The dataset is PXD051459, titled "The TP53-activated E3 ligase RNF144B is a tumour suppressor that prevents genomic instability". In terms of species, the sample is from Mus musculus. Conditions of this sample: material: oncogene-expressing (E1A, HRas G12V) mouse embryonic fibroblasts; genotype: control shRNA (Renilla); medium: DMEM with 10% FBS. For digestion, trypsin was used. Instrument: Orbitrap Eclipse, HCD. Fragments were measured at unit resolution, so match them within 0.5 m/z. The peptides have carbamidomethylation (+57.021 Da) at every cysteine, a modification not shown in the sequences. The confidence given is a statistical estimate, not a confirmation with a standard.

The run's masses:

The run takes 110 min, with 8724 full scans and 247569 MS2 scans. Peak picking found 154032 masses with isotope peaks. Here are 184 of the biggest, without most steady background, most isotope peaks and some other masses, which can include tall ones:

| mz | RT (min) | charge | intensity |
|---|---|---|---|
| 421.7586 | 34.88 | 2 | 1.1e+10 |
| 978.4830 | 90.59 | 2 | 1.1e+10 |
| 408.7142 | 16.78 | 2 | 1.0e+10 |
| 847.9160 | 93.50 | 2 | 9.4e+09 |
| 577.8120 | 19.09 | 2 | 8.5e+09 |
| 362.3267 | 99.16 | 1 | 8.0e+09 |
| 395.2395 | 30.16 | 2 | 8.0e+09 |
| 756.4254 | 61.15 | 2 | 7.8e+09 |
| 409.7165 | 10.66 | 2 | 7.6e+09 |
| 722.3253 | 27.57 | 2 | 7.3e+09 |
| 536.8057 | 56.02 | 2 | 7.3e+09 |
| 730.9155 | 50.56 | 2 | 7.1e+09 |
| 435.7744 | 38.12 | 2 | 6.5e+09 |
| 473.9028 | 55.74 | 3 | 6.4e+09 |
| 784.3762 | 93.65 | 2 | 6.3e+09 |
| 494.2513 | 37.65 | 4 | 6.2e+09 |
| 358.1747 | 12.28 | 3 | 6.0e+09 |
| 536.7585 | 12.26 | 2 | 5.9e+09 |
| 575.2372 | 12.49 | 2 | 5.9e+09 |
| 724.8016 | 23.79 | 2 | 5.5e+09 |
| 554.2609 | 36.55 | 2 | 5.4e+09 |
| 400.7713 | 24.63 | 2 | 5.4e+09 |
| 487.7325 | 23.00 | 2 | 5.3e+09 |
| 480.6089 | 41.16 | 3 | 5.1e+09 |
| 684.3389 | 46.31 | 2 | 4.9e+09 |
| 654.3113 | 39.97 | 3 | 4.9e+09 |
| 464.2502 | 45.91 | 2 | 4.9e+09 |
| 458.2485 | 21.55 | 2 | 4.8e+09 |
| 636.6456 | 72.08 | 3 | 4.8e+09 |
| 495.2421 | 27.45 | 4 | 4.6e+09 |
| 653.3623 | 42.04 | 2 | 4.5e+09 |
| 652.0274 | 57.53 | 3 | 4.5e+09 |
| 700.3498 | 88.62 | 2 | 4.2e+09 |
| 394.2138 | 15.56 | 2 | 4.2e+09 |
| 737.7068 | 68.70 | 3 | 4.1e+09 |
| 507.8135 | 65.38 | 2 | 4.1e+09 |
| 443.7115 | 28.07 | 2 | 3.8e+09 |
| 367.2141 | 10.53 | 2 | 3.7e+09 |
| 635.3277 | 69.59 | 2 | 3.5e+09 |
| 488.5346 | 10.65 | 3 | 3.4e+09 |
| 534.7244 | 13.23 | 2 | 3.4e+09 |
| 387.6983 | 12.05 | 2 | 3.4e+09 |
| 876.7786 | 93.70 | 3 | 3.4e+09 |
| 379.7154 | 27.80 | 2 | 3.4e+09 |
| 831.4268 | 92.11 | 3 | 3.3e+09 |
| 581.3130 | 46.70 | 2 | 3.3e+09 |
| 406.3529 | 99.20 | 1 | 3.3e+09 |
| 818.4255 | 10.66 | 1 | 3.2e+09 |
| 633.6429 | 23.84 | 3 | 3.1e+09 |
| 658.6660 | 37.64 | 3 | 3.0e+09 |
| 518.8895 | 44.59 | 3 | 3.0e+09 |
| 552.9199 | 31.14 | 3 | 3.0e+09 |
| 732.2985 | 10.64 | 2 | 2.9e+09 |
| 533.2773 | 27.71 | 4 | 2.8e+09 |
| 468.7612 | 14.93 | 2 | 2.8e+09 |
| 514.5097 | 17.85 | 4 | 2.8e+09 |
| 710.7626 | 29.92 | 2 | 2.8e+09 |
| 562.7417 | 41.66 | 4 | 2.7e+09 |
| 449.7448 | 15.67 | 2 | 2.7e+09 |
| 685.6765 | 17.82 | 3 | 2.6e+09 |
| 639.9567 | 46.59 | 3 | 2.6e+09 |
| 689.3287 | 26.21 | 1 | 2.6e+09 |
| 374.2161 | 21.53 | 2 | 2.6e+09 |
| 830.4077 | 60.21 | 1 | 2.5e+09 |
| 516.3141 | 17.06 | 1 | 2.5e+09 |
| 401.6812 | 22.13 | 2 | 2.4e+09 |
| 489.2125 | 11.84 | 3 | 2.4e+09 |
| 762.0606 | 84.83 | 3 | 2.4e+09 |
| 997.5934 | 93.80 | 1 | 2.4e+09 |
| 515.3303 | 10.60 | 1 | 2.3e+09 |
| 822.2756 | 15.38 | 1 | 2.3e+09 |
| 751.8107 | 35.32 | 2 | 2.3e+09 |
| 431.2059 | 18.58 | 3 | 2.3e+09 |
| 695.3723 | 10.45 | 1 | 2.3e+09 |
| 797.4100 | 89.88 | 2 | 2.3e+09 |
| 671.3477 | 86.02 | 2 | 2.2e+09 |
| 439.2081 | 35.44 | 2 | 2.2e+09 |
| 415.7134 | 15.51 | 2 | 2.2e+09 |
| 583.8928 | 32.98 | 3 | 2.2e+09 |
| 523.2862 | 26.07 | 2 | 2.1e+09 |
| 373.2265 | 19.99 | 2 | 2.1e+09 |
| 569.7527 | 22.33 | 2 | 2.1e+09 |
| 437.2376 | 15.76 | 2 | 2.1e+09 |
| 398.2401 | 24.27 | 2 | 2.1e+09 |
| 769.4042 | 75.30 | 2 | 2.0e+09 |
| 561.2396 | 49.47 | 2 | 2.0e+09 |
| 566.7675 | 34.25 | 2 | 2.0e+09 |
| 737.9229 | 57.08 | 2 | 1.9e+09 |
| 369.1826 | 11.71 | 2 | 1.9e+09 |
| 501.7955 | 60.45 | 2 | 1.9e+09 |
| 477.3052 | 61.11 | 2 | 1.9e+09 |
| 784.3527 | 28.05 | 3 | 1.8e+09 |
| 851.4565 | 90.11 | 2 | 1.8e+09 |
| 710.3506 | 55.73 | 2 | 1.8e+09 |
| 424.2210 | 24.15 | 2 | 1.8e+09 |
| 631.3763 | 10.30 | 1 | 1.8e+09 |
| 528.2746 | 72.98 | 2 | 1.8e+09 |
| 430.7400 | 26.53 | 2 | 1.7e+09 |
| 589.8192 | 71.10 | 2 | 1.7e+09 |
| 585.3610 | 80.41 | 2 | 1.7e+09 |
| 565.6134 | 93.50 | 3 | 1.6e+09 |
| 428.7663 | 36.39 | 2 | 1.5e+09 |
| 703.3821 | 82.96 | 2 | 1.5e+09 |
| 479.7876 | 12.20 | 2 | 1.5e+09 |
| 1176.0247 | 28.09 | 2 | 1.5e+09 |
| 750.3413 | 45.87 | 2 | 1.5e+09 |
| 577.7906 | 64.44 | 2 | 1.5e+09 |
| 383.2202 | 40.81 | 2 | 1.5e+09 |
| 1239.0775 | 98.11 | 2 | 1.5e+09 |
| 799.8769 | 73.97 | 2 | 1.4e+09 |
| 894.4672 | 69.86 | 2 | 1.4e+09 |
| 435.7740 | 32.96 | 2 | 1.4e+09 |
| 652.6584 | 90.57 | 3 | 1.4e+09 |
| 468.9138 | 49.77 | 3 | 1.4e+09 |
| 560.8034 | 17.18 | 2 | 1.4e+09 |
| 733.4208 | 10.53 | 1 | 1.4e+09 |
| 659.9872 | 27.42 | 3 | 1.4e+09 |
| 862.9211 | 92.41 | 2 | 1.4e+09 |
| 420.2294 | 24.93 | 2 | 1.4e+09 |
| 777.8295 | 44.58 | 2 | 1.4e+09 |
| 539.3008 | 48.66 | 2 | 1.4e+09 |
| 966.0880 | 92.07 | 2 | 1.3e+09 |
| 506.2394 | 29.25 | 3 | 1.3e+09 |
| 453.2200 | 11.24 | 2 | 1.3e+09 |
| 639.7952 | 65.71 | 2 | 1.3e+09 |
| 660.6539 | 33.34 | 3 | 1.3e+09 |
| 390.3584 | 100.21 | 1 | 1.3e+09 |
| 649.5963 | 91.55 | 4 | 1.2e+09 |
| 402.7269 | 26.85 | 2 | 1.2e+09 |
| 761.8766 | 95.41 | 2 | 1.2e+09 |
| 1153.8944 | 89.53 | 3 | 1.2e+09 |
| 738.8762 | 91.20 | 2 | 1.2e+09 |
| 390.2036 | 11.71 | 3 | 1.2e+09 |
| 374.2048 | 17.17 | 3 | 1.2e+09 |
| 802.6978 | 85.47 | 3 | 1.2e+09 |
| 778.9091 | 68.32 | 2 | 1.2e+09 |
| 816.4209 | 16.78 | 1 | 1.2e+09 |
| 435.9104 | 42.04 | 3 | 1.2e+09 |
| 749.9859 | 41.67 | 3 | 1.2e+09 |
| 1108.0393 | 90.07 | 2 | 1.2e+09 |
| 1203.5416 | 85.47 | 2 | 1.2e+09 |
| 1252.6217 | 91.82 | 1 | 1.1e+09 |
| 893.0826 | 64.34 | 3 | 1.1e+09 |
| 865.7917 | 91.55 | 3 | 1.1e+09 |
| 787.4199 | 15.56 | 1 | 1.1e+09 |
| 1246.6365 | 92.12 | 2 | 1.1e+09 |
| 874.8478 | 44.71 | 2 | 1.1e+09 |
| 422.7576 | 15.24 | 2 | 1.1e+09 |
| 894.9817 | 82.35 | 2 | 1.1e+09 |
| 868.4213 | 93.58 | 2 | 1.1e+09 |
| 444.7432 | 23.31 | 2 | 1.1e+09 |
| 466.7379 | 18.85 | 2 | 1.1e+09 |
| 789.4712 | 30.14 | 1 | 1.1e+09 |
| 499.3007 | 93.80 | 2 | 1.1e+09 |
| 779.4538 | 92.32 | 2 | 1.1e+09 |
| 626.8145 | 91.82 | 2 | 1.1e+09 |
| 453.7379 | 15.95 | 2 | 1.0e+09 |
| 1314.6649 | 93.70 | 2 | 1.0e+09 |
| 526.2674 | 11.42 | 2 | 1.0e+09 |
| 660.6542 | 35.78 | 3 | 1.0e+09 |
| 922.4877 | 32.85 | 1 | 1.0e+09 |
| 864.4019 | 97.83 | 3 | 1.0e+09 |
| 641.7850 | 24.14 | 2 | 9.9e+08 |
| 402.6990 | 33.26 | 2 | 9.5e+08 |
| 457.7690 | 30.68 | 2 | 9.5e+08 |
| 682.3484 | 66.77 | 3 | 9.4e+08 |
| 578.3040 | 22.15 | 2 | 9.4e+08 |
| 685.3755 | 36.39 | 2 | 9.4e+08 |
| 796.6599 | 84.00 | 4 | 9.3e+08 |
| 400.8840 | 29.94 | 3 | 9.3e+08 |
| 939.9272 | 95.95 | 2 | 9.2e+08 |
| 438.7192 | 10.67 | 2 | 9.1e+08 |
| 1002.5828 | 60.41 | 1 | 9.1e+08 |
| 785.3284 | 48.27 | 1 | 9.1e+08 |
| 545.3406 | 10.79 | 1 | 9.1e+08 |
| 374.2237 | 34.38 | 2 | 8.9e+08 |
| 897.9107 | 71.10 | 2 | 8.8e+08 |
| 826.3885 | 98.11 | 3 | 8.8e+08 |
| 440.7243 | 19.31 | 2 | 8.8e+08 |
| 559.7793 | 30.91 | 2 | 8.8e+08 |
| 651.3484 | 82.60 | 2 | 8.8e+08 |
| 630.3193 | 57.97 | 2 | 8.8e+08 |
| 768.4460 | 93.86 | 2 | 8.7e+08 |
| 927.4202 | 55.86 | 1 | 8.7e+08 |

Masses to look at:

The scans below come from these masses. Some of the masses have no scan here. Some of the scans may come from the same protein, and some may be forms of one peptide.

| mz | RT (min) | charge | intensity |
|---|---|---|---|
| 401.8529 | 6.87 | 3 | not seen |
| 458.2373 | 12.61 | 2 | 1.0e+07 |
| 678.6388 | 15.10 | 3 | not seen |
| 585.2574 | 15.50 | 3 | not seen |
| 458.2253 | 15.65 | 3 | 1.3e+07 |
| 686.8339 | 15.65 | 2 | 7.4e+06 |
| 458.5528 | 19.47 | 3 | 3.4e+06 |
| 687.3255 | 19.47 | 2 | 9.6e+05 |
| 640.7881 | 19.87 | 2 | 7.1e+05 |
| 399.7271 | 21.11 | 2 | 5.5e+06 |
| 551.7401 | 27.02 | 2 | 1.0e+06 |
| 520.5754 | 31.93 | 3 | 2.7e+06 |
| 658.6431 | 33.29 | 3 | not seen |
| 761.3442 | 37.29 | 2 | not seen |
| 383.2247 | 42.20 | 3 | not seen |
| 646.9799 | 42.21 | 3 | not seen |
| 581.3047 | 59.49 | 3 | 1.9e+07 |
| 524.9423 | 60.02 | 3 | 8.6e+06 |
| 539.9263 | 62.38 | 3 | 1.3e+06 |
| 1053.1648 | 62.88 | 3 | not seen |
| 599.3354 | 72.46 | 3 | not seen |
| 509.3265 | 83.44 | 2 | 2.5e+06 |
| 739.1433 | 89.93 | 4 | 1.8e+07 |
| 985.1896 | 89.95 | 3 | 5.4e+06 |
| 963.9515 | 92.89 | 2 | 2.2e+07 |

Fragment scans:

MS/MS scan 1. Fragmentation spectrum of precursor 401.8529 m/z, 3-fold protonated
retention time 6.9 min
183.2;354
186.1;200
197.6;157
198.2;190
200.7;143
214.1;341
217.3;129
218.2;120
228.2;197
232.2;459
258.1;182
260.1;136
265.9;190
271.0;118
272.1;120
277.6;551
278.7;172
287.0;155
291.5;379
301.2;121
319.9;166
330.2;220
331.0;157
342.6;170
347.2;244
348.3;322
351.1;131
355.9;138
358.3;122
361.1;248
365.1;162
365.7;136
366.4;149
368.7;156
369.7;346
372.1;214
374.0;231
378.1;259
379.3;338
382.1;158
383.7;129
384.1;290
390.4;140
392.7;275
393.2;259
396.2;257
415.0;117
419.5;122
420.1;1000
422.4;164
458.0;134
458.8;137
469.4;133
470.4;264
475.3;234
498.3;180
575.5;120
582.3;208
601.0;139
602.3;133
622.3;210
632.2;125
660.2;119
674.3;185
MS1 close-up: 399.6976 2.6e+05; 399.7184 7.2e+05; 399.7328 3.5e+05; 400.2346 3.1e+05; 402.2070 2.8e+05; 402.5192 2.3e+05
Fragment ions: b3++ = 183.2; y2-H2O+ = 214.1; b2+ = 228.2; y2+ = 232.2; b5++ = 291.5; y3+ = 347.2; y7++ = 420.1; y4+ = 475.3; b5+ = 582.3; y5+ = 622.3
Peptide call: RAHGCFQDGR (near certain, 99%)
Protein: Probable E3 ubiquitin-protein ligase IRF2BPL (Irf2bpl, Q8K3X4)

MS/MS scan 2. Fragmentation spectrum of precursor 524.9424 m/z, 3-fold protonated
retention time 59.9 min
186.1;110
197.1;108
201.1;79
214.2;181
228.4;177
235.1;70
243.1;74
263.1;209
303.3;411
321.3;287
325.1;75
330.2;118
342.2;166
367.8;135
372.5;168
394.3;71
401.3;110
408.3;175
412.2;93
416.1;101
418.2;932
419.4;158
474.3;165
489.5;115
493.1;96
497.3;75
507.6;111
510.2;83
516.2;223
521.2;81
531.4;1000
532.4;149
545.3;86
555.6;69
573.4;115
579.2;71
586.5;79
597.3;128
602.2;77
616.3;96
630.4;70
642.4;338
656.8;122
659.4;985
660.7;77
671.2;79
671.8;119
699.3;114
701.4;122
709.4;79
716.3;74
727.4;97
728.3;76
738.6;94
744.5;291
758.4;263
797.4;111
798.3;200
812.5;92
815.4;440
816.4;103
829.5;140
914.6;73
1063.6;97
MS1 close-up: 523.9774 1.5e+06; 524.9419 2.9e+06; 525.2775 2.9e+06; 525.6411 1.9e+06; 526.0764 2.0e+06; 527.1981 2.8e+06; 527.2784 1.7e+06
Fragment ions: b4++ = 243.1; y6++ = 330.2; b8++ or y8++ = 408.3; y4+ = 531.4; y4+ iso1 = 532.4; y11++ = 545.3; y6-NH3+ = 642.4; y6+ = 659.4; b7+ = 758.4; y8+ = 815.4; y8+ iso1 = 816.4; b9+ = 914.6
Peptide call: VHFTSDAGVAGKVER (very likely, 90%)
Protein: Protocadherin Fat 4 (Fat4, Q2PZL6)

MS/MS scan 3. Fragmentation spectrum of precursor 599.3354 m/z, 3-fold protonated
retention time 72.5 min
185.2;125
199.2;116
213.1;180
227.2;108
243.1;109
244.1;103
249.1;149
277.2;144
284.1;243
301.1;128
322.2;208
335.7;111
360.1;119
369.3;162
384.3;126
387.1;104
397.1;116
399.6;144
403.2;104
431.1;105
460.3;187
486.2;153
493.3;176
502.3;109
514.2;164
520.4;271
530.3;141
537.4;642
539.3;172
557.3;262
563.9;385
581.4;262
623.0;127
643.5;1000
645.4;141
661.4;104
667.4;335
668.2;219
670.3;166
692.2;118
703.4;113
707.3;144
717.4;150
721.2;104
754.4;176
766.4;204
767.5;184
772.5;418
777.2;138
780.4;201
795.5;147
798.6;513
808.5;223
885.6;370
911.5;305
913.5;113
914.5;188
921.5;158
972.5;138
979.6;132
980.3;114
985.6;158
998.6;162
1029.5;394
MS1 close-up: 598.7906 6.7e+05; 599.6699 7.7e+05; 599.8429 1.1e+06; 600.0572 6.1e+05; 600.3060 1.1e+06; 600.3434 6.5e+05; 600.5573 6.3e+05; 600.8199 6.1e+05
Fragment ions: y6++ = 322.2; b5+ = 486.2; b6-H2O+ = 539.3; b6+ = 557.3; y10++ = 563.9; y6+ = 643.5; b7+ = 670.3; y7+ = 772.5; b8+ = 798.6; y8+ = 885.6; b9+ = 911.5; y9+ = 998.6
Peptide call: TAGQQALQILEPSQALK (very likely, 90%)
Protein: DNA polymerase kappa (Polk, Q9QUG2)

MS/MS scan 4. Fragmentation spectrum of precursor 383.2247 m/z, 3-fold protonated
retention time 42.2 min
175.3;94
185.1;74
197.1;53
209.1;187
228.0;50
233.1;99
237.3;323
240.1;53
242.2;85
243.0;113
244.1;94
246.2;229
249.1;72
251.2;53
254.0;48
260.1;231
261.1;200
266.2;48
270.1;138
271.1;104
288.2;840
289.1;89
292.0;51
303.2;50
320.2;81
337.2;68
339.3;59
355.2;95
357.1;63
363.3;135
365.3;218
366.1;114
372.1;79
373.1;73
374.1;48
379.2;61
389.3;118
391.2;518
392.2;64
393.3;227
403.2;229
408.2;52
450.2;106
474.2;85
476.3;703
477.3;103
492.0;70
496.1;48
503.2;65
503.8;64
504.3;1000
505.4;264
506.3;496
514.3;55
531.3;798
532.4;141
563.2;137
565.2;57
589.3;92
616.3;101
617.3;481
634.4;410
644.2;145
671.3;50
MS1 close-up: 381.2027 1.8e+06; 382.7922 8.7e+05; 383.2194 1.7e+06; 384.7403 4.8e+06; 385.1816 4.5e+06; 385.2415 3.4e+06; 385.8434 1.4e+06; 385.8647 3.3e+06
Fragment ions: y5++ = 266.2; y2+ = 288.2; b2+ = 320.2; a3+ = 363.3; y7++ = 379.2; b3+ = 391.2; b3+ iso1 = 392.2; y3+ = 403.2; y4+ = 474.2; b4+ = 504.3; b4+ iso1 = 505.4; y5-NH3+ = 514.3; y5+ = 531.3; y5+ iso1 = 532.4; b5+ = 617.3
Peptide call: RYAIIGADLR (near certain, 99%)
Protein: Leucine carboxyl methyltransferase 1 (Lcmt1, A2RTH5)

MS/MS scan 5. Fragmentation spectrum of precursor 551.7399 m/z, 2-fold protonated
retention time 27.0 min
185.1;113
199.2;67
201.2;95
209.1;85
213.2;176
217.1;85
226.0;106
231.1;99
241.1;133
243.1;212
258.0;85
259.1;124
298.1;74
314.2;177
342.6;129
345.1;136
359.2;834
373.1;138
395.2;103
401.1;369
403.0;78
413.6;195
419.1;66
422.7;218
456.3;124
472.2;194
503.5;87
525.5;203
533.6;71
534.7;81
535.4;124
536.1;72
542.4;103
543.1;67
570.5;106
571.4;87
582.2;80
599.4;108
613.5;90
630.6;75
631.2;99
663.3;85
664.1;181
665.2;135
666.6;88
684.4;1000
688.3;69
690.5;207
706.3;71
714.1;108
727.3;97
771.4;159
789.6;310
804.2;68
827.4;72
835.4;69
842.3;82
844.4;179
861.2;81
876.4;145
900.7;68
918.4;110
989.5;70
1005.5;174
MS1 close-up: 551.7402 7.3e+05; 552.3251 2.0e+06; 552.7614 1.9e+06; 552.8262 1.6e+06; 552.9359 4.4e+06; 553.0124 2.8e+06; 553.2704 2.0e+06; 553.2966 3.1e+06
Fragment ions: a2+ = 231.1; b2-H2O+ = 241.1; b2+ = 259.1; y3+ = 359.2; b3-H2O+ = 401.1; b3+ = 419.1; y7++ = 422.7; y4+ = 472.2; b5+ = 631.2; y6+ = 684.4; y7-NH3+ = 827.4; y7+ = 844.4
Peptide call: EECPDIPDK (very likely, 95%)
Protein: DNA polymerase kappa (Polk, Q9QUG2)

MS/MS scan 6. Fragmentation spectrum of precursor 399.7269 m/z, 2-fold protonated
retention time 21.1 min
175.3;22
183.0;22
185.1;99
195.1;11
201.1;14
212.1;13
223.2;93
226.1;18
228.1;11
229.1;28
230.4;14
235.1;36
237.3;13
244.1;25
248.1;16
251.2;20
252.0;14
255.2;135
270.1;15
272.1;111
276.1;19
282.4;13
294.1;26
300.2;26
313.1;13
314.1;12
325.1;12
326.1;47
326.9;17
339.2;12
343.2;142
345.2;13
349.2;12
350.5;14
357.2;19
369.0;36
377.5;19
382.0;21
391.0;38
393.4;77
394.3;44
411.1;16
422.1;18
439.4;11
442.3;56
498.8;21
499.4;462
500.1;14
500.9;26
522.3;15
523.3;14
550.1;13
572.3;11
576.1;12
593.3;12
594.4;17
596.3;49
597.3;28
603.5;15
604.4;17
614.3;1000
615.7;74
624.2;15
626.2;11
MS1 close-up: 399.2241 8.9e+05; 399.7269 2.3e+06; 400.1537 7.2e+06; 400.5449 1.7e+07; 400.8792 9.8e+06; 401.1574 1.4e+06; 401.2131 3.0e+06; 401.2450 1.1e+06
Fragment ions: b2+ = 185.1; y2-NH3+ = 255.2; y2+ or a3+ = 272.1; b3+ = 300.2; y3-NH3+ = 326.1; y3+ = 343.2; y4+ = 442.3; y5+ = 499.4; y6+ = 614.3
Peptide call: AIDGVAPR (near certain, 99%)
Protein: 5'-3' exoribonuclease 2 (Xrn2, Q9DBR1)

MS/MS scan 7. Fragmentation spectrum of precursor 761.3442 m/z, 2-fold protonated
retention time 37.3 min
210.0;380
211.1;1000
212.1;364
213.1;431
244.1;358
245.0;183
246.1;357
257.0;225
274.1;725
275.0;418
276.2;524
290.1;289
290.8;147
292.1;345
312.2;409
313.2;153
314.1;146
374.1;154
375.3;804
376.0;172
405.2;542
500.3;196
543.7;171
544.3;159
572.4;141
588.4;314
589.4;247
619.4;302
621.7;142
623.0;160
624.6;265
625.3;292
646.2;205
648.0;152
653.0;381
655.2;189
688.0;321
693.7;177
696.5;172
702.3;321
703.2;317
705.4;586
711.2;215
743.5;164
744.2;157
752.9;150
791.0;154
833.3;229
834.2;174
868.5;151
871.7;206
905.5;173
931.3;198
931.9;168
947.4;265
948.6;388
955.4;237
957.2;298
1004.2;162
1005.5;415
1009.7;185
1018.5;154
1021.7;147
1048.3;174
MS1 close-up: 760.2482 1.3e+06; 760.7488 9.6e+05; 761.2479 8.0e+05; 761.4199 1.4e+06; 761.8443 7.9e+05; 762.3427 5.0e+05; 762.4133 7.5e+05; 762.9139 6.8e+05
Fragment ions: a2+ = 246.1; b2+ = 274.1; y2+ = 276.2; y3+ = 375.3; y5-NH3+ = 572.4; y8+ = 948.6; y9+ = 1005.5; b9+ = 1048.3
Peptide call: LCENGNMNN[Deamidated]VVTR (toss-up, 50%); else LCENGNMN[Deamidated]NVVTR (long shot, 20%); else LCENGN[Deamidated]MNNVVTR (long shot, 20%)
The site of the modification is ambiguous.
Protein: Ubiquitin carboxyl-terminal hydrolase 15 (Usp15, Q8R5H1)

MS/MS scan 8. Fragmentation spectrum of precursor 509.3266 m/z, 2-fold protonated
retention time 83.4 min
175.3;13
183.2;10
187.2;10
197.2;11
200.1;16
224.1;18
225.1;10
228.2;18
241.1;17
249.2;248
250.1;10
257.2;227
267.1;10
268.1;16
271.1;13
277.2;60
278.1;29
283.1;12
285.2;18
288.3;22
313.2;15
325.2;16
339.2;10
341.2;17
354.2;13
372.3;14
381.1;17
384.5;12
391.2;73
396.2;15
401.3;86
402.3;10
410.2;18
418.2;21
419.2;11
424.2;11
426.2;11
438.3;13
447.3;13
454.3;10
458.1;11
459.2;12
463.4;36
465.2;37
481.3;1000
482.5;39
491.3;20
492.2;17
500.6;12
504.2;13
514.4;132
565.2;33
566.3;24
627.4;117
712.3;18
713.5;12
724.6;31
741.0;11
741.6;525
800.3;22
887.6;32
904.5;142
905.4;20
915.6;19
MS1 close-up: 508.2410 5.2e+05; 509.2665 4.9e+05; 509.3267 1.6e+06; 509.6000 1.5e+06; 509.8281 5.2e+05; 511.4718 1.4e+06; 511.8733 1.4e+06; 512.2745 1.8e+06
Fragment ions: a2+ = 249.2; b2+ = 277.2; y2+ = 288.3; b3+ = 391.2; y3+ = 401.3; y3+ iso1 = 402.3; y4+ = 514.4; y5+ = 627.4; y6-NH3+ = 724.6; y6+ = 741.6; y7-NH3+ = 887.6; y7+ = 904.5; y7+ iso1 = 905.4
Peptide call: LYNLLLLR (near certain, 99%)
Protein: Ubiquitin carboxyl-terminal hydrolase 15 (Usp15, Q8R5H1)

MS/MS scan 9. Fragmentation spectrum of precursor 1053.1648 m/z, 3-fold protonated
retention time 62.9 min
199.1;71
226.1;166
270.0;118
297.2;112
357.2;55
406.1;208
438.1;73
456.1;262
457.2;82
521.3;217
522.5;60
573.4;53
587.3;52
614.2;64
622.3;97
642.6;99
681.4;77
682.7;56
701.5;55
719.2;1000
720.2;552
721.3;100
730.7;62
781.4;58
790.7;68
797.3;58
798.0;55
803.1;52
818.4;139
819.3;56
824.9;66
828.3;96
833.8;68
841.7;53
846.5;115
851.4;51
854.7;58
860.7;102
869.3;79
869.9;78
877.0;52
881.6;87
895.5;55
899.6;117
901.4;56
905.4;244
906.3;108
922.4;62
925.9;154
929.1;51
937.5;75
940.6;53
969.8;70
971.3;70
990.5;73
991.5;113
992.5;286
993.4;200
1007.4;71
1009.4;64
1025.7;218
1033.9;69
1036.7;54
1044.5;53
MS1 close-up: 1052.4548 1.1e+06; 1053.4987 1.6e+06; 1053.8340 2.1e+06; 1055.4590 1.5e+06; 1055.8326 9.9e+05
Fragment ions: b3-H2O+ = 226.1; y4+ = 406.1; b5+ = 456.1; b5+ iso1 = 457.2; y5+ = 521.3; y6+ = 622.3; b13++ = 642.6; b7+ = 681.4; y7+ = 719.2; y7+ iso1 = 720.2; y8+ = 818.4; y8+ iso1 = 819.3; y9+ = 905.4; y9+ iso1 = 906.3; b10+ = 922.4; b19++ = 925.9; y30+++ = 991.5; y10+ = 992.5; y10+ iso1 = 993.4; b11+ = 1036.7
Peptide call: VSGPDPKPGSNCSPAQSALSEVSSVPTN[Deamidated]GMAK (near certain, 98%)
Protein: Ubiquitin-like modifier-activating enzyme 1 (Uba1, Q02053)

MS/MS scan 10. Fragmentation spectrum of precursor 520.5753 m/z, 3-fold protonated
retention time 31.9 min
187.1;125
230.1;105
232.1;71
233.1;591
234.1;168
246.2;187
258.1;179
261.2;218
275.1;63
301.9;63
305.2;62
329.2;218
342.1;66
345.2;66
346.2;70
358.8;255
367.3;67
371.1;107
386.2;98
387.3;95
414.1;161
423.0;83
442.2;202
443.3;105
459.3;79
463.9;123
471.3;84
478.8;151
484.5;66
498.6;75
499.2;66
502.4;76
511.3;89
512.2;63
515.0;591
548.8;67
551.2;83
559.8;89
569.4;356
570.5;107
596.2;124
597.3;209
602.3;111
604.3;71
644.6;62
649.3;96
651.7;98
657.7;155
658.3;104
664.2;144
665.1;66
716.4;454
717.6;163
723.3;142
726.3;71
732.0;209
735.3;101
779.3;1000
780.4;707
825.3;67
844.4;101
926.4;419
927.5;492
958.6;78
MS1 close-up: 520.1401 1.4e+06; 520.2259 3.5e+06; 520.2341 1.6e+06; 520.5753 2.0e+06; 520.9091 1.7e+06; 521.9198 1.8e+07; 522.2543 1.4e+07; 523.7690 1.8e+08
Fragment ions: a2+ = 230.1; y2+ = 246.2; b2+ = 258.1; b3+ = 329.2; b6++ or y6++ = 358.8; y7++ or b7++ = 423.0; b4+ = 442.2; y9++ = 559.8; y5+ = 569.4; y5+ iso1 = 570.5; b5+ = 602.3; y11++ = 651.7; b11++ = 657.7; y6+ = 716.4; y12++ = 732.0; b7+ or y7+ = 844.4; y8+ = 958.6
Peptide call: PCALCNQFGHEVK (near certain, 99%)
Protein: 5'-3' exoribonuclease 2 (Xrn2, Q9DBR1)

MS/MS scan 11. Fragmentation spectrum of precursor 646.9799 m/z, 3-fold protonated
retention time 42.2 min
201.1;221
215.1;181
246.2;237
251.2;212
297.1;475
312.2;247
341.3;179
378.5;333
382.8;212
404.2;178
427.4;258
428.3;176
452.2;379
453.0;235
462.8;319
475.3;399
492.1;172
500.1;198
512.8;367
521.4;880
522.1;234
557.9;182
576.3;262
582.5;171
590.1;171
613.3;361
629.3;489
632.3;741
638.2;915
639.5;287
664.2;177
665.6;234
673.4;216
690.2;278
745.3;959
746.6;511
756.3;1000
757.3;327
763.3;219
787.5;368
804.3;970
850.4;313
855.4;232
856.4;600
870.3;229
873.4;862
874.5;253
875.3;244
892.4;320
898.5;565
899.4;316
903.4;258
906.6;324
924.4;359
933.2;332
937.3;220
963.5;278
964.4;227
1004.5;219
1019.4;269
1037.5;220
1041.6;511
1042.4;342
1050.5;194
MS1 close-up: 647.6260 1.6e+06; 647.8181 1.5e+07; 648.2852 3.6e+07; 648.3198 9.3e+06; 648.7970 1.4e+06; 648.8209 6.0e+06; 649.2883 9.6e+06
Fragment ions: y2+ = 246.2; y9++ = 521.4; b6-H2O+ = 576.3; y5+ = 632.3; b7-NH3+ or y12-H2O++ = 664.2; y12++ = 673.4; y6+ = 745.3; y15++ = 850.4; y7-H2O+ = 855.4; y7+ = 873.4; y7+ iso1 = 874.5; y9+ = 1041.6
Peptide call: AAPPQESGCPAQLEEQVK (very likely, 90%)
Protein: Probable ATP-dependent RNA helicase DDX20 (Ddx20, Q9JJY4)

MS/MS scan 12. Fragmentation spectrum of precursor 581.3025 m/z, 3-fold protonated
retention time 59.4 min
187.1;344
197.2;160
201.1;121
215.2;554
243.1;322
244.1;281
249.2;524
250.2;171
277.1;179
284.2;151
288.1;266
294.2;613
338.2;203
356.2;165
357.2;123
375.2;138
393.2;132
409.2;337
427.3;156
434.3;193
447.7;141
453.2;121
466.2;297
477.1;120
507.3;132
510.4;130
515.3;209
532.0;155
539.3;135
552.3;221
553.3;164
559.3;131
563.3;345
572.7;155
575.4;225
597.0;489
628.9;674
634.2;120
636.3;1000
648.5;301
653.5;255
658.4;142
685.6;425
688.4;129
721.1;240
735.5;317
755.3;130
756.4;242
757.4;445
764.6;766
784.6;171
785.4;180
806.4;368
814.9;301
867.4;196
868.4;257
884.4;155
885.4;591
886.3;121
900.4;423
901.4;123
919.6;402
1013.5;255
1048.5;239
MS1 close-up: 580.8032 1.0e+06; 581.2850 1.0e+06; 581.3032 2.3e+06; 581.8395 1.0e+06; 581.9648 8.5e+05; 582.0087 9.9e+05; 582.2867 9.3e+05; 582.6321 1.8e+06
Fragment ions: a2+ = 187.1; b2-H2O+ = 197.2; b2+ = 215.2; b3-H2O+ = 284.2; y2+ = 288.1; b7-H2O++ or b4-NH3+ = 356.2; y3+ = 375.2; y6++ = 393.2; y8++ = 507.3; p-H2O+++ = 575.4; y10++ = 628.9; y5+ = 648.5; y11++ = 685.6; y12++ = 721.1; y13++ = 764.6; b14++ = 784.6; y6+ = 785.4; y14++ = 814.9; y7+ = 900.4; y7+ iso1 = 901.4; y8+ = 1013.5
Peptide call: LTSAINELN[Deamidated]HCLSLR (near certain, 98%)
Protein: Bifunctional glutamate/proline--tRNA ligase (Eprs1, Q8CGC7)

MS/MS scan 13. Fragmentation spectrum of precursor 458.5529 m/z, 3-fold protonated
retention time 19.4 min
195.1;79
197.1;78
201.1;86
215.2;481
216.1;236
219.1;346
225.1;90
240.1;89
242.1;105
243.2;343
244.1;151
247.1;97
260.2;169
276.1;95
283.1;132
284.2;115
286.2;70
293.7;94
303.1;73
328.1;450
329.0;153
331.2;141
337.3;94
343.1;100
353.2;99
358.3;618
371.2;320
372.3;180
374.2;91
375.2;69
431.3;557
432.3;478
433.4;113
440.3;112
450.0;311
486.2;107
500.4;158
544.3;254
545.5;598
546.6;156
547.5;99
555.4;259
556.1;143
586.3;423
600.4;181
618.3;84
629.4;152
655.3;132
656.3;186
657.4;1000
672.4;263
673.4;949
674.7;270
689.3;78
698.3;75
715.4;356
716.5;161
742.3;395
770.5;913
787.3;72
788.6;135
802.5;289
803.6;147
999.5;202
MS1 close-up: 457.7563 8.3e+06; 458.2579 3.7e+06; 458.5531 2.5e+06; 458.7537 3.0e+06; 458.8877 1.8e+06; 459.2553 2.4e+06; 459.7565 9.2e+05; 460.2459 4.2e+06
Fragment ions: a2+ = 219.1; b2+ = 247.1; y2+ = 284.2; y3-H2O+ = 353.2; y6++ = 358.3; y3+ = 371.2; y4+ = 486.2; y9++ = 500.4; y5+ = 600.4; y6-NH3+ = 698.3; y6+ = 715.4; y6+ iso1 = 716.5; y9+ = 999.5
Peptide call: VFQGNLDNN[Deamidated]SHK (likely, 70%); else VFQGNLDN[Deamidated]NSHK (long shot, 25%)
The site of the modification is ambiguous.
Protein: Lactadherin (Mfge8, P21956)

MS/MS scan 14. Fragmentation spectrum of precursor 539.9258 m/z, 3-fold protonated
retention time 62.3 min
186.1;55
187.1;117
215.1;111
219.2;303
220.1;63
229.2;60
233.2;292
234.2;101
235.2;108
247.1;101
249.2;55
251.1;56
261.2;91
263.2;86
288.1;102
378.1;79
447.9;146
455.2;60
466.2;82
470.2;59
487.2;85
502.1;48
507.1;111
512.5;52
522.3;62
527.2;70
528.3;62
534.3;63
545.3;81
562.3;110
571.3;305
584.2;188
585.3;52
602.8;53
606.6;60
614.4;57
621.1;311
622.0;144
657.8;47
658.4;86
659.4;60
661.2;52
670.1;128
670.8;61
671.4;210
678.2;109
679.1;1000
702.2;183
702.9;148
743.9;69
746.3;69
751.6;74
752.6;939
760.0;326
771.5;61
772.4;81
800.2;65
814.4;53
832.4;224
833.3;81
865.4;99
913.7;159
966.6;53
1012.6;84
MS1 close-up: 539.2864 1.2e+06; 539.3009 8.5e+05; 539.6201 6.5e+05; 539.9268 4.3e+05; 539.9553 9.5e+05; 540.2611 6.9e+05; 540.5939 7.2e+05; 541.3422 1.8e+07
Fragment ions: a2+ = 187.1; b2+ = 215.1; b3+ = 378.1; y8++ or y12+++ = 507.1; y9++ = 571.3; y10++ = 621.1; y5+ = 671.4; y12++ = 760.0; y8+ = 1012.6
Peptide call: VDYVEVLEHEEEK (near certain, 99%)
Protein: Phosphatidylinositol 4-phosphate 3-kinase C2 domain-containing subunit alpha (Pik3c2a, Q61194)

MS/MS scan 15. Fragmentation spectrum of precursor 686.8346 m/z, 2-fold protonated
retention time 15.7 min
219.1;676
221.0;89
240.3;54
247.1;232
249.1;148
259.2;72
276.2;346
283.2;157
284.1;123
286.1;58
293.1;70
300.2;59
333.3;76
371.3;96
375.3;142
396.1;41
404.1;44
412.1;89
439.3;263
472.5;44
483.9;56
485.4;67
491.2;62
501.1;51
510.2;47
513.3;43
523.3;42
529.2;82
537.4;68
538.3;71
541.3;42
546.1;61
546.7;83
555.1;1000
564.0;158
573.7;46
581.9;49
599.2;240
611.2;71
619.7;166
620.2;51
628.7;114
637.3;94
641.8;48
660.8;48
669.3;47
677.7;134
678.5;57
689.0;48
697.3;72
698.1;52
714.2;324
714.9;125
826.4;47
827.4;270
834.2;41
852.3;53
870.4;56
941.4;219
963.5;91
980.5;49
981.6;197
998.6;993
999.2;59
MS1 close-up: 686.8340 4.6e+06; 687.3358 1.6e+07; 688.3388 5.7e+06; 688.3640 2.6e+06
Fragment ions: a2+ = 219.1; b2+ = 247.1; y3+ = 371.3; b3+ = 375.3; y4+ = 485.4; b5-NH3+ = 529.2; y10++ = 564.0; y5+ = 599.2; y11++ = 637.3; p-H2O++ = 677.7; y6-NH3+ = 697.3; y6+ = 714.2; y7+ = 827.4; b8-H2O+ = 870.4; y8+ = 941.4; y9-H2O+ = 980.5; y9+ = 998.6
Peptide call: VFQGNLDNNSHK (near certain, 99%)
Protein: Lactadherin (Mfge8, P21956)

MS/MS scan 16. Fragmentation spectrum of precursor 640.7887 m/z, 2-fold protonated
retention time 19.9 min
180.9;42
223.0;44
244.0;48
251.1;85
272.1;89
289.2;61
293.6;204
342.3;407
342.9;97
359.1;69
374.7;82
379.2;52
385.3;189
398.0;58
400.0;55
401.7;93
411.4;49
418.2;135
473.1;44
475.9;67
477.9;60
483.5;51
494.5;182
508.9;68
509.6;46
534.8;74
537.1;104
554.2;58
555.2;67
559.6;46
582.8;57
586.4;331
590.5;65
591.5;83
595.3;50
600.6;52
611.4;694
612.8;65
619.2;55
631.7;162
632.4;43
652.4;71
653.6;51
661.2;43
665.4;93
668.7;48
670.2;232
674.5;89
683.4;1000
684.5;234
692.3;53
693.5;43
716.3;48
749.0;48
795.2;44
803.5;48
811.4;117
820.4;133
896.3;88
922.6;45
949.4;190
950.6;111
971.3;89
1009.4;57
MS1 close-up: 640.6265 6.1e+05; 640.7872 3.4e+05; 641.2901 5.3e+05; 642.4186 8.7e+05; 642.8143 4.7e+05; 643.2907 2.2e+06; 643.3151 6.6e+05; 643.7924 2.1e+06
Fragment ions: b2+ = 272.1; b3+ = 359.1; y6++ = 374.7; y3+ = 385.3; y7++ or a4+ = 418.2; y5+ = 611.4; p-H2O++ = 631.7; b6+ = 670.2; b8+ = 896.3; y9+ = 1009.4
Peptide call: [Gln->pyro-Glu]-QCSSSHPEPIR (near certain, 99%)
Protein: Phosphatidylinositol 4-phosphate 3-kinase C2 domain-containing subunit alpha (Pik3c2a, Q61194)

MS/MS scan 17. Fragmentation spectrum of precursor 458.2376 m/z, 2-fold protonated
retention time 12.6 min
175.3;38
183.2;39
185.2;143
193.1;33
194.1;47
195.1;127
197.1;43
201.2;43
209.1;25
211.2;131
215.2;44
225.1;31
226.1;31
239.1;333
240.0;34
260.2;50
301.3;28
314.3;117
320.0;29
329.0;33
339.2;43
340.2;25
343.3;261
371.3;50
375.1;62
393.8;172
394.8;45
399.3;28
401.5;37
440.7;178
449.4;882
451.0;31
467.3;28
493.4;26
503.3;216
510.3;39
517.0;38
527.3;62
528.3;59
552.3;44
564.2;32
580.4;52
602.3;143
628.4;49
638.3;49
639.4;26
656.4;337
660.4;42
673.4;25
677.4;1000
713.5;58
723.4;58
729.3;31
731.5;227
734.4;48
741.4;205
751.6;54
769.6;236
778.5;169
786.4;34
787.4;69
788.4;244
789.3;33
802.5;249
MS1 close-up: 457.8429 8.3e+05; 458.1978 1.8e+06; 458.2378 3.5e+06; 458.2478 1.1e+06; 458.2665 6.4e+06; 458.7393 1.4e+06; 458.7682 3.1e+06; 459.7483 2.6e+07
Fragment ions: y1+ = 175.3; a2+ = 211.2; b2+ = 239.1; y3+ = 467.3; y4+ = 580.4; y5-NH3+ = 660.4; y5+ = 677.4; b6-H2O+ = 723.4; b6+ = 741.4; y6+ = 778.5
Peptide call: HTPLYER (likely, 70%)
Protein: Constitutive coactivator of PPAR-gamma-like protein 1 (FAM120A, Q6A0A9), if the peptide is right

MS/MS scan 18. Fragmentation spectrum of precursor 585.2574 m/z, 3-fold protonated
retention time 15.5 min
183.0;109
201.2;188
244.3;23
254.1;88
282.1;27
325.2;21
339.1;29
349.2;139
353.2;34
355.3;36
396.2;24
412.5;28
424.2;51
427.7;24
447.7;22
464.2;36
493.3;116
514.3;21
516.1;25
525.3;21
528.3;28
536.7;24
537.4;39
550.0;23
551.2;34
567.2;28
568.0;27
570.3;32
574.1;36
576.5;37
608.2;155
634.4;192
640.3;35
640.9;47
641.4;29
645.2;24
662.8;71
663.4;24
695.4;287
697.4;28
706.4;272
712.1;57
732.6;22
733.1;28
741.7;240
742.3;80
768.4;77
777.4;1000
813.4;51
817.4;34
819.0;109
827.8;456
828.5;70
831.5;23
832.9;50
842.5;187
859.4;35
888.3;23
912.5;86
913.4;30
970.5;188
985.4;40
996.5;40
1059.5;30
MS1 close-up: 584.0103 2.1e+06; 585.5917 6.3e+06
Fragment ions: b2-H2O+ = 183.0; b2+ = 201.2; b3-H2O+ = 254.1; b4-H2O+ = 325.2; y3+ = 349.2; y4+ = 464.2; y5+ = 551.2; y6+ = 608.2; y12++ = 634.4; y7+ = 695.4; y14++ = 706.4; y15++ = 741.7; y16++ = 777.4; y17-H2O++ = 819.0; y17++ = 827.8; y8+ = 842.5; b10+ = 912.5; y10+ = 970.5; b11+ = 1059.5
Peptide call: VTAASGHCGAFSGSDSSR (near certain, 99%)
Protein: Constitutive coactivator of PPAR-gamma-like protein 1 (FAM120A, Q6A0A9)

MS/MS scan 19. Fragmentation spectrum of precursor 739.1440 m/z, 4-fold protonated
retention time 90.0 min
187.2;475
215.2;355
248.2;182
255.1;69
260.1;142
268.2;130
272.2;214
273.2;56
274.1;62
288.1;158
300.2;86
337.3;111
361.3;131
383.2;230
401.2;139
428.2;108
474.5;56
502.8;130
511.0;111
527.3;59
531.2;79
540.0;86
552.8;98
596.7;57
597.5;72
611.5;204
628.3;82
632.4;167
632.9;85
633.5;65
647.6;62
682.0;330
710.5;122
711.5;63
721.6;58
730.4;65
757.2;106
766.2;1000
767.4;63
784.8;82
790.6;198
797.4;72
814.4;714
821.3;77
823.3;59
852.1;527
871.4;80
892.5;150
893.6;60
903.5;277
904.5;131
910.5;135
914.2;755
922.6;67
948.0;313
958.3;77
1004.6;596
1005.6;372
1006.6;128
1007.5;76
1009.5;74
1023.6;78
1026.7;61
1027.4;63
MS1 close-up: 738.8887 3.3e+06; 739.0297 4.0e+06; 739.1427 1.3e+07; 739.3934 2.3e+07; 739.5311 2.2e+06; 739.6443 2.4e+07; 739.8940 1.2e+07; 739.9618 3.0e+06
Fragment ions: a2+ = 187.2; b2+ = 215.2; y2+ = 248.2; y3+ = 361.3; b3-H2O+ = 383.2; b3+ = 401.2; y4+ = 474.5; y8++ = 502.8; y13+++ = 511.0; y5+ = 611.5; y10++ = 632.4; y11++ = 682.0; y13++ = 766.2; y21+++ = 790.6; y22+++ = 814.4; y23+++ = 852.1; y7+ = 903.5; y7+ iso1 = 904.5; y16++ = 922.6; y25+++ = 948.0; y17++ = 958.3; y8+ = 1004.6; y8+ iso1 = 1005.6
Peptide call: ITWLAESTHALSIPAVCVTYEHLITK (near certain, 99%)
Protein: Bifunctional glutamate/proline--tRNA ligase (Eprs1, Q8CGC7)

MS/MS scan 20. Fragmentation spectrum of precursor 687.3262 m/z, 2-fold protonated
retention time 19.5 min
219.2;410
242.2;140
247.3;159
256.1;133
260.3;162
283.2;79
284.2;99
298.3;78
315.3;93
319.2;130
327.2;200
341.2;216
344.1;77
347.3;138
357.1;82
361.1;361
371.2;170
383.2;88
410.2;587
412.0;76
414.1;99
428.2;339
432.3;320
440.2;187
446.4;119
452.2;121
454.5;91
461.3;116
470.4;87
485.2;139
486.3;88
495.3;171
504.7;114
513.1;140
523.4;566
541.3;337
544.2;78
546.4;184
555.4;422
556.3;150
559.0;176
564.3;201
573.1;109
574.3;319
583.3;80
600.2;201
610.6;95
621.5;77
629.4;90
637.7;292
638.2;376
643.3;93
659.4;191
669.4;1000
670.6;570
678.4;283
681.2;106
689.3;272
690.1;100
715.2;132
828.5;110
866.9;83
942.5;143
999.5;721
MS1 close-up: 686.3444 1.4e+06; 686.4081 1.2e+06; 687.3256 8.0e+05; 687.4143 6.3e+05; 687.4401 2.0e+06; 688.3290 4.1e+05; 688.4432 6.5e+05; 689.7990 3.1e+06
Against scan 15, this peptide measures about 0.98 Da heavier. Recurring here: that scan's b2+, y3+ and y10++.
Fragment ions: a2+ = 219.2; b2+ = 247.3; y2+ = 284.2; a3+ = 347.3; y3+ = 371.2; b4+ = 432.3; y4+ = 486.3; b5+ = 546.4; y10++ = 564.3; y5-NH3+ = 583.3; y5+ = 600.2; y11++ = 638.2; b6+ = 659.4; p-H2O++ = 678.4; y6+ = 715.2; y7+ = 828.5; y8+ = 942.5; y9+ = 999.5
Peptide call: VFQGNLDNN[Deamidated]SHK (toss-up, 50%); else VFQGNLDN[Deamidated]NSHK (toss-up, 45%)
The site of the modification is ambiguous.
Protein: Lactadherin (Mfge8, P21956)

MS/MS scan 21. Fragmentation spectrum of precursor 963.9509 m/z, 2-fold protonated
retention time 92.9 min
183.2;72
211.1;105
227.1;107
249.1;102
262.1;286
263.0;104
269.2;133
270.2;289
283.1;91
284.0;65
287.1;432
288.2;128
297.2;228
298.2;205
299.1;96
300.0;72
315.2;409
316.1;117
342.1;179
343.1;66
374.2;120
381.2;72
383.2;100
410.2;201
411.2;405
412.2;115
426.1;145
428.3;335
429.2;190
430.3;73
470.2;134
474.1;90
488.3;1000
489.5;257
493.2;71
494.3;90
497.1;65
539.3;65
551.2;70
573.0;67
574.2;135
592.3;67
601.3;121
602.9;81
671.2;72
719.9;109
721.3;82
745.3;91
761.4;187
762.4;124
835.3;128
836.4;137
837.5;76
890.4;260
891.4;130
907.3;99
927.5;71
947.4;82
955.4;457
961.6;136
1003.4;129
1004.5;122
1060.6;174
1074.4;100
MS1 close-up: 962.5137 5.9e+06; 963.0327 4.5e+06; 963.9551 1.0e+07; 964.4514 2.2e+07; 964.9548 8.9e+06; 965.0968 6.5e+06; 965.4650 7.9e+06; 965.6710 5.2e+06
Fragment ions: y2+ = 262.1; a2+ = 287.1; b2-H2O+ = 297.2; b2+ = 315.2; y3-NH3+ = 374.2; b3-H2O+ = 410.2; b3-NH3+ = 411.2; b3-NH3+ iso1 = 412.2; b3+ = 428.3; y4-H2O+ = 470.2; y4+ = 488.3; y4+ iso1 = 489.5; y8-H2O++ = 493.2; b4-NH3+ = 574.2; y5+ = 601.3; b5-NH3+ = 721.3; y6+ = 761.4; b6-H2O+ = 835.3; b6-NH3+ = 836.4; b6-NH3+ iso1 = 837.5; y7+ = 890.4; y7+ iso1 = 891.4; b7-NH3+ = 907.3; p-H2O++ = 955.4; y8+ = 1003.4; y9+ = 1074.4
Peptide call: QWLYFDALECLPEDK (near certain, 99%)
Protein: Ubiquitin-like modifier-activating enzyme 1 (Uba1, Q02053)

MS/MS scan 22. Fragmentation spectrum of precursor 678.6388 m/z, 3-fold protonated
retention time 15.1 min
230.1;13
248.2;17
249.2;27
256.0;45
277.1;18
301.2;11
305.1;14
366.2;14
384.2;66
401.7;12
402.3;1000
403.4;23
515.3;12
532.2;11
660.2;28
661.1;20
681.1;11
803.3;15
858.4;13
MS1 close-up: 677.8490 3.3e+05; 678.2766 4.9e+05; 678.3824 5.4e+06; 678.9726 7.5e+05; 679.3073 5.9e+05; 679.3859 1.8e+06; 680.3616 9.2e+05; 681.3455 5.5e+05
Fragment ions: nothing assigned
Peptide call: NSVQTSVEDSSSN[Deamidated]SQHQAK (toss-up, 40%); else NSVQTSVEDSSSNSQHQ[Deamidated]AK (long shot, 5%); else NSVQTSVEDSSSNSQ[Deamidated]HQAK (long shot, 5%)
The site of the modification is ambiguous.
Protein: Probable ATP-dependent RNA helicase DDX20 (Ddx20, Q9JJY4), if the peptide is right

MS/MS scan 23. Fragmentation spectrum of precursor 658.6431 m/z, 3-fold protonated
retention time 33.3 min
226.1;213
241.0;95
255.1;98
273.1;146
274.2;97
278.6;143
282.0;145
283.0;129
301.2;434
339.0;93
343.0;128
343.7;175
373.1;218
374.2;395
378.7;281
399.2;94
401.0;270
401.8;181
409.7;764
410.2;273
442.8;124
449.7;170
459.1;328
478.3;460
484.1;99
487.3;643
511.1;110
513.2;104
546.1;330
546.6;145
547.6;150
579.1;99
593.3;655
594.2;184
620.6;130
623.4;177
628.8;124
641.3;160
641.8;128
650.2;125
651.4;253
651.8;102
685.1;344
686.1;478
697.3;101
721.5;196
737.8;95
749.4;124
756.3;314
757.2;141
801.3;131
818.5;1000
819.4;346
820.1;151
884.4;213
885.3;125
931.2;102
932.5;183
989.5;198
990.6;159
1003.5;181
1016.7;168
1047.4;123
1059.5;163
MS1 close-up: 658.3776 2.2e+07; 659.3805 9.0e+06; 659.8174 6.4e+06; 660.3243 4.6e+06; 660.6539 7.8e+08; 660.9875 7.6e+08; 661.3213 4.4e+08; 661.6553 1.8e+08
Fragment ions: a2+ = 273.1; b2+ = 301.2; a3+ = 374.2; b7++ = 378.7; y7++ = 409.7; b8++ = 442.8; b4+ = 459.1; y4+ = 478.3; y10++ = 546.1; b11++ = 579.1; y5+ = 593.3; y5+ iso1 = 594.2; y6+ = 721.5; b7+ = 756.3; b7+ iso1 = 757.2; y7+ = 818.5; y7+ iso1 = 819.4; b8+ = 884.4; b8+ iso1 = 885.3; y8+ = 932.5; y9+ = 989.5; y9+ iso1 = 990.6
Peptide call: HYTGPEAQTGNPQN[Deamidated]GFVR (near certain, 99%)
Protein: Probable ATP-dependent RNA helicase DDX20 (Ddx20, Q9JJY4)

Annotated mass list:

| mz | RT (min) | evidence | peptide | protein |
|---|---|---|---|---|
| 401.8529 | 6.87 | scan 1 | RAHGCFQDGR | Irf2bpl |
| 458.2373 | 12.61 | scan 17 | HTPLYER (uncertain) | FAM120A, if the peptide is right |
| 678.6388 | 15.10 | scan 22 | NSVQTSVEDSSSN[Deamidated]SQHQAK (only a guess) | Ddx20, if the peptide is right |
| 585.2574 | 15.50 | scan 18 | VTAASGHCGAFSGSDSSR | FAM120A |
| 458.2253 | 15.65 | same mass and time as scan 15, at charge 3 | VFQGNLDNNSHK | Mfge8 |
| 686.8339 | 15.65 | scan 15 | VFQGNLDNNSHK | Mfge8 |
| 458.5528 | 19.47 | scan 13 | VFQGNLDNN[Deamidated]SHK (site uncertain) | Mfge8 |
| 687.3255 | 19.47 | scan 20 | VFQGNLDNN[Deamidated]SHK (site uncertain) | Mfge8 |
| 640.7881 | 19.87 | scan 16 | [Gln->pyro-Glu]-QCSSSHPEPIR | Pik3c2a |
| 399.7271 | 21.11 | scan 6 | AIDGVAPR | Xrn2 |
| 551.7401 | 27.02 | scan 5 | EECPDIPDK | Polk |
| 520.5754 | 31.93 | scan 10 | PCALCNQFGHEVK | Xrn2 |
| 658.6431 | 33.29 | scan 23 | HYTGPEAQTGNPQN[Deamidated]GFVR | Ddx20 |
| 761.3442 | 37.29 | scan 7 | LCENGNMNN[Deamidated]VVTR (site uncertain) | Usp15 |
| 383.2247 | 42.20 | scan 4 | RYAIIGADLR | Lcmt1 |
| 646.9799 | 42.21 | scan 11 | AAPPQESGCPAQLEEQVK | Ddx20 |
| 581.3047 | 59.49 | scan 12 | LTSAINELN[Deamidated]HCLSLR | Eprs1 |
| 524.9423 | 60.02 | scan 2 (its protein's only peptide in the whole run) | VHFTSDAGVAGKVER | Fat4 (rests on one peptide) |
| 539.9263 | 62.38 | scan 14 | VDYVEVLEHEEEK | Pik3c2a |
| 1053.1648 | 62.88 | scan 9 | VSGPDPKPGSNCSPAQSALSEVSSVPTN[Deamidated]GMAK | Uba1 |
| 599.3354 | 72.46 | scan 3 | TAGQQALQILEPSQALK | Polk |
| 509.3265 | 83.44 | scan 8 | LYNLLLLR | Usp15 |
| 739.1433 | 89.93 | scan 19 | ITWLAESTHALSIPAVCVTYEHLITK | Eprs1 |
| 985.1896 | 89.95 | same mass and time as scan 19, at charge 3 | ITWLAESTHALSIPAVCVTYEHLITK | Eprs1 |
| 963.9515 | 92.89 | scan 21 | QWLYFDALECLPEDK | Uba1 |

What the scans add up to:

- Scans 3 and 5: 2 peptides of DNA polymerase kappa (Polk, Q9QUG2). These scans cover residues 586-602 and 721-729 of its 852 residues.
- Scans 6 and 10: 2 peptides of 5'-3' exoribonuclease 2 (Xrn2, Q9DBR1). These scans cover residues 101-108 and 262-274 of its 951 residues.
- Scans 7 and 8: 2 peptides of Ubiquitin carboxyl-terminal hydrolase 15 (Usp15, Q8R5H1). These scans cover residues 138-150 and 606-613 of its 981 residues.
- Scans 9 and 21: 2 peptides of Ubiquitin-like modifier-activating enzyme 1 (Uba1, Q02053). These scans cover residues 12-43 and 422-436 of its 1058 residues.
- Scans 11 and 23: 2 peptides of Probable ATP-dependent RNA helicase DDX20 (Ddx20, Q9JJY4). These scans cover residues 530-547 and 616-633 of its 825 residues. Scan 22 may belong here too.
- Scans 12 and 19: 2 peptides of Bifunctional glutamate/proline--tRNA ligase (Eprs1, Q8CGC7). These scans cover residues 95-109 and 607-632 of its 1512 residues.
- Scans 14 and 16: 2 peptides of Phosphatidylinositol 4-phosphate 3-kinase C2 domain-containing subunit alpha (Pik3c2a, Q61194). These scans cover residues 12-22 and 283-295 of its 1686 residues.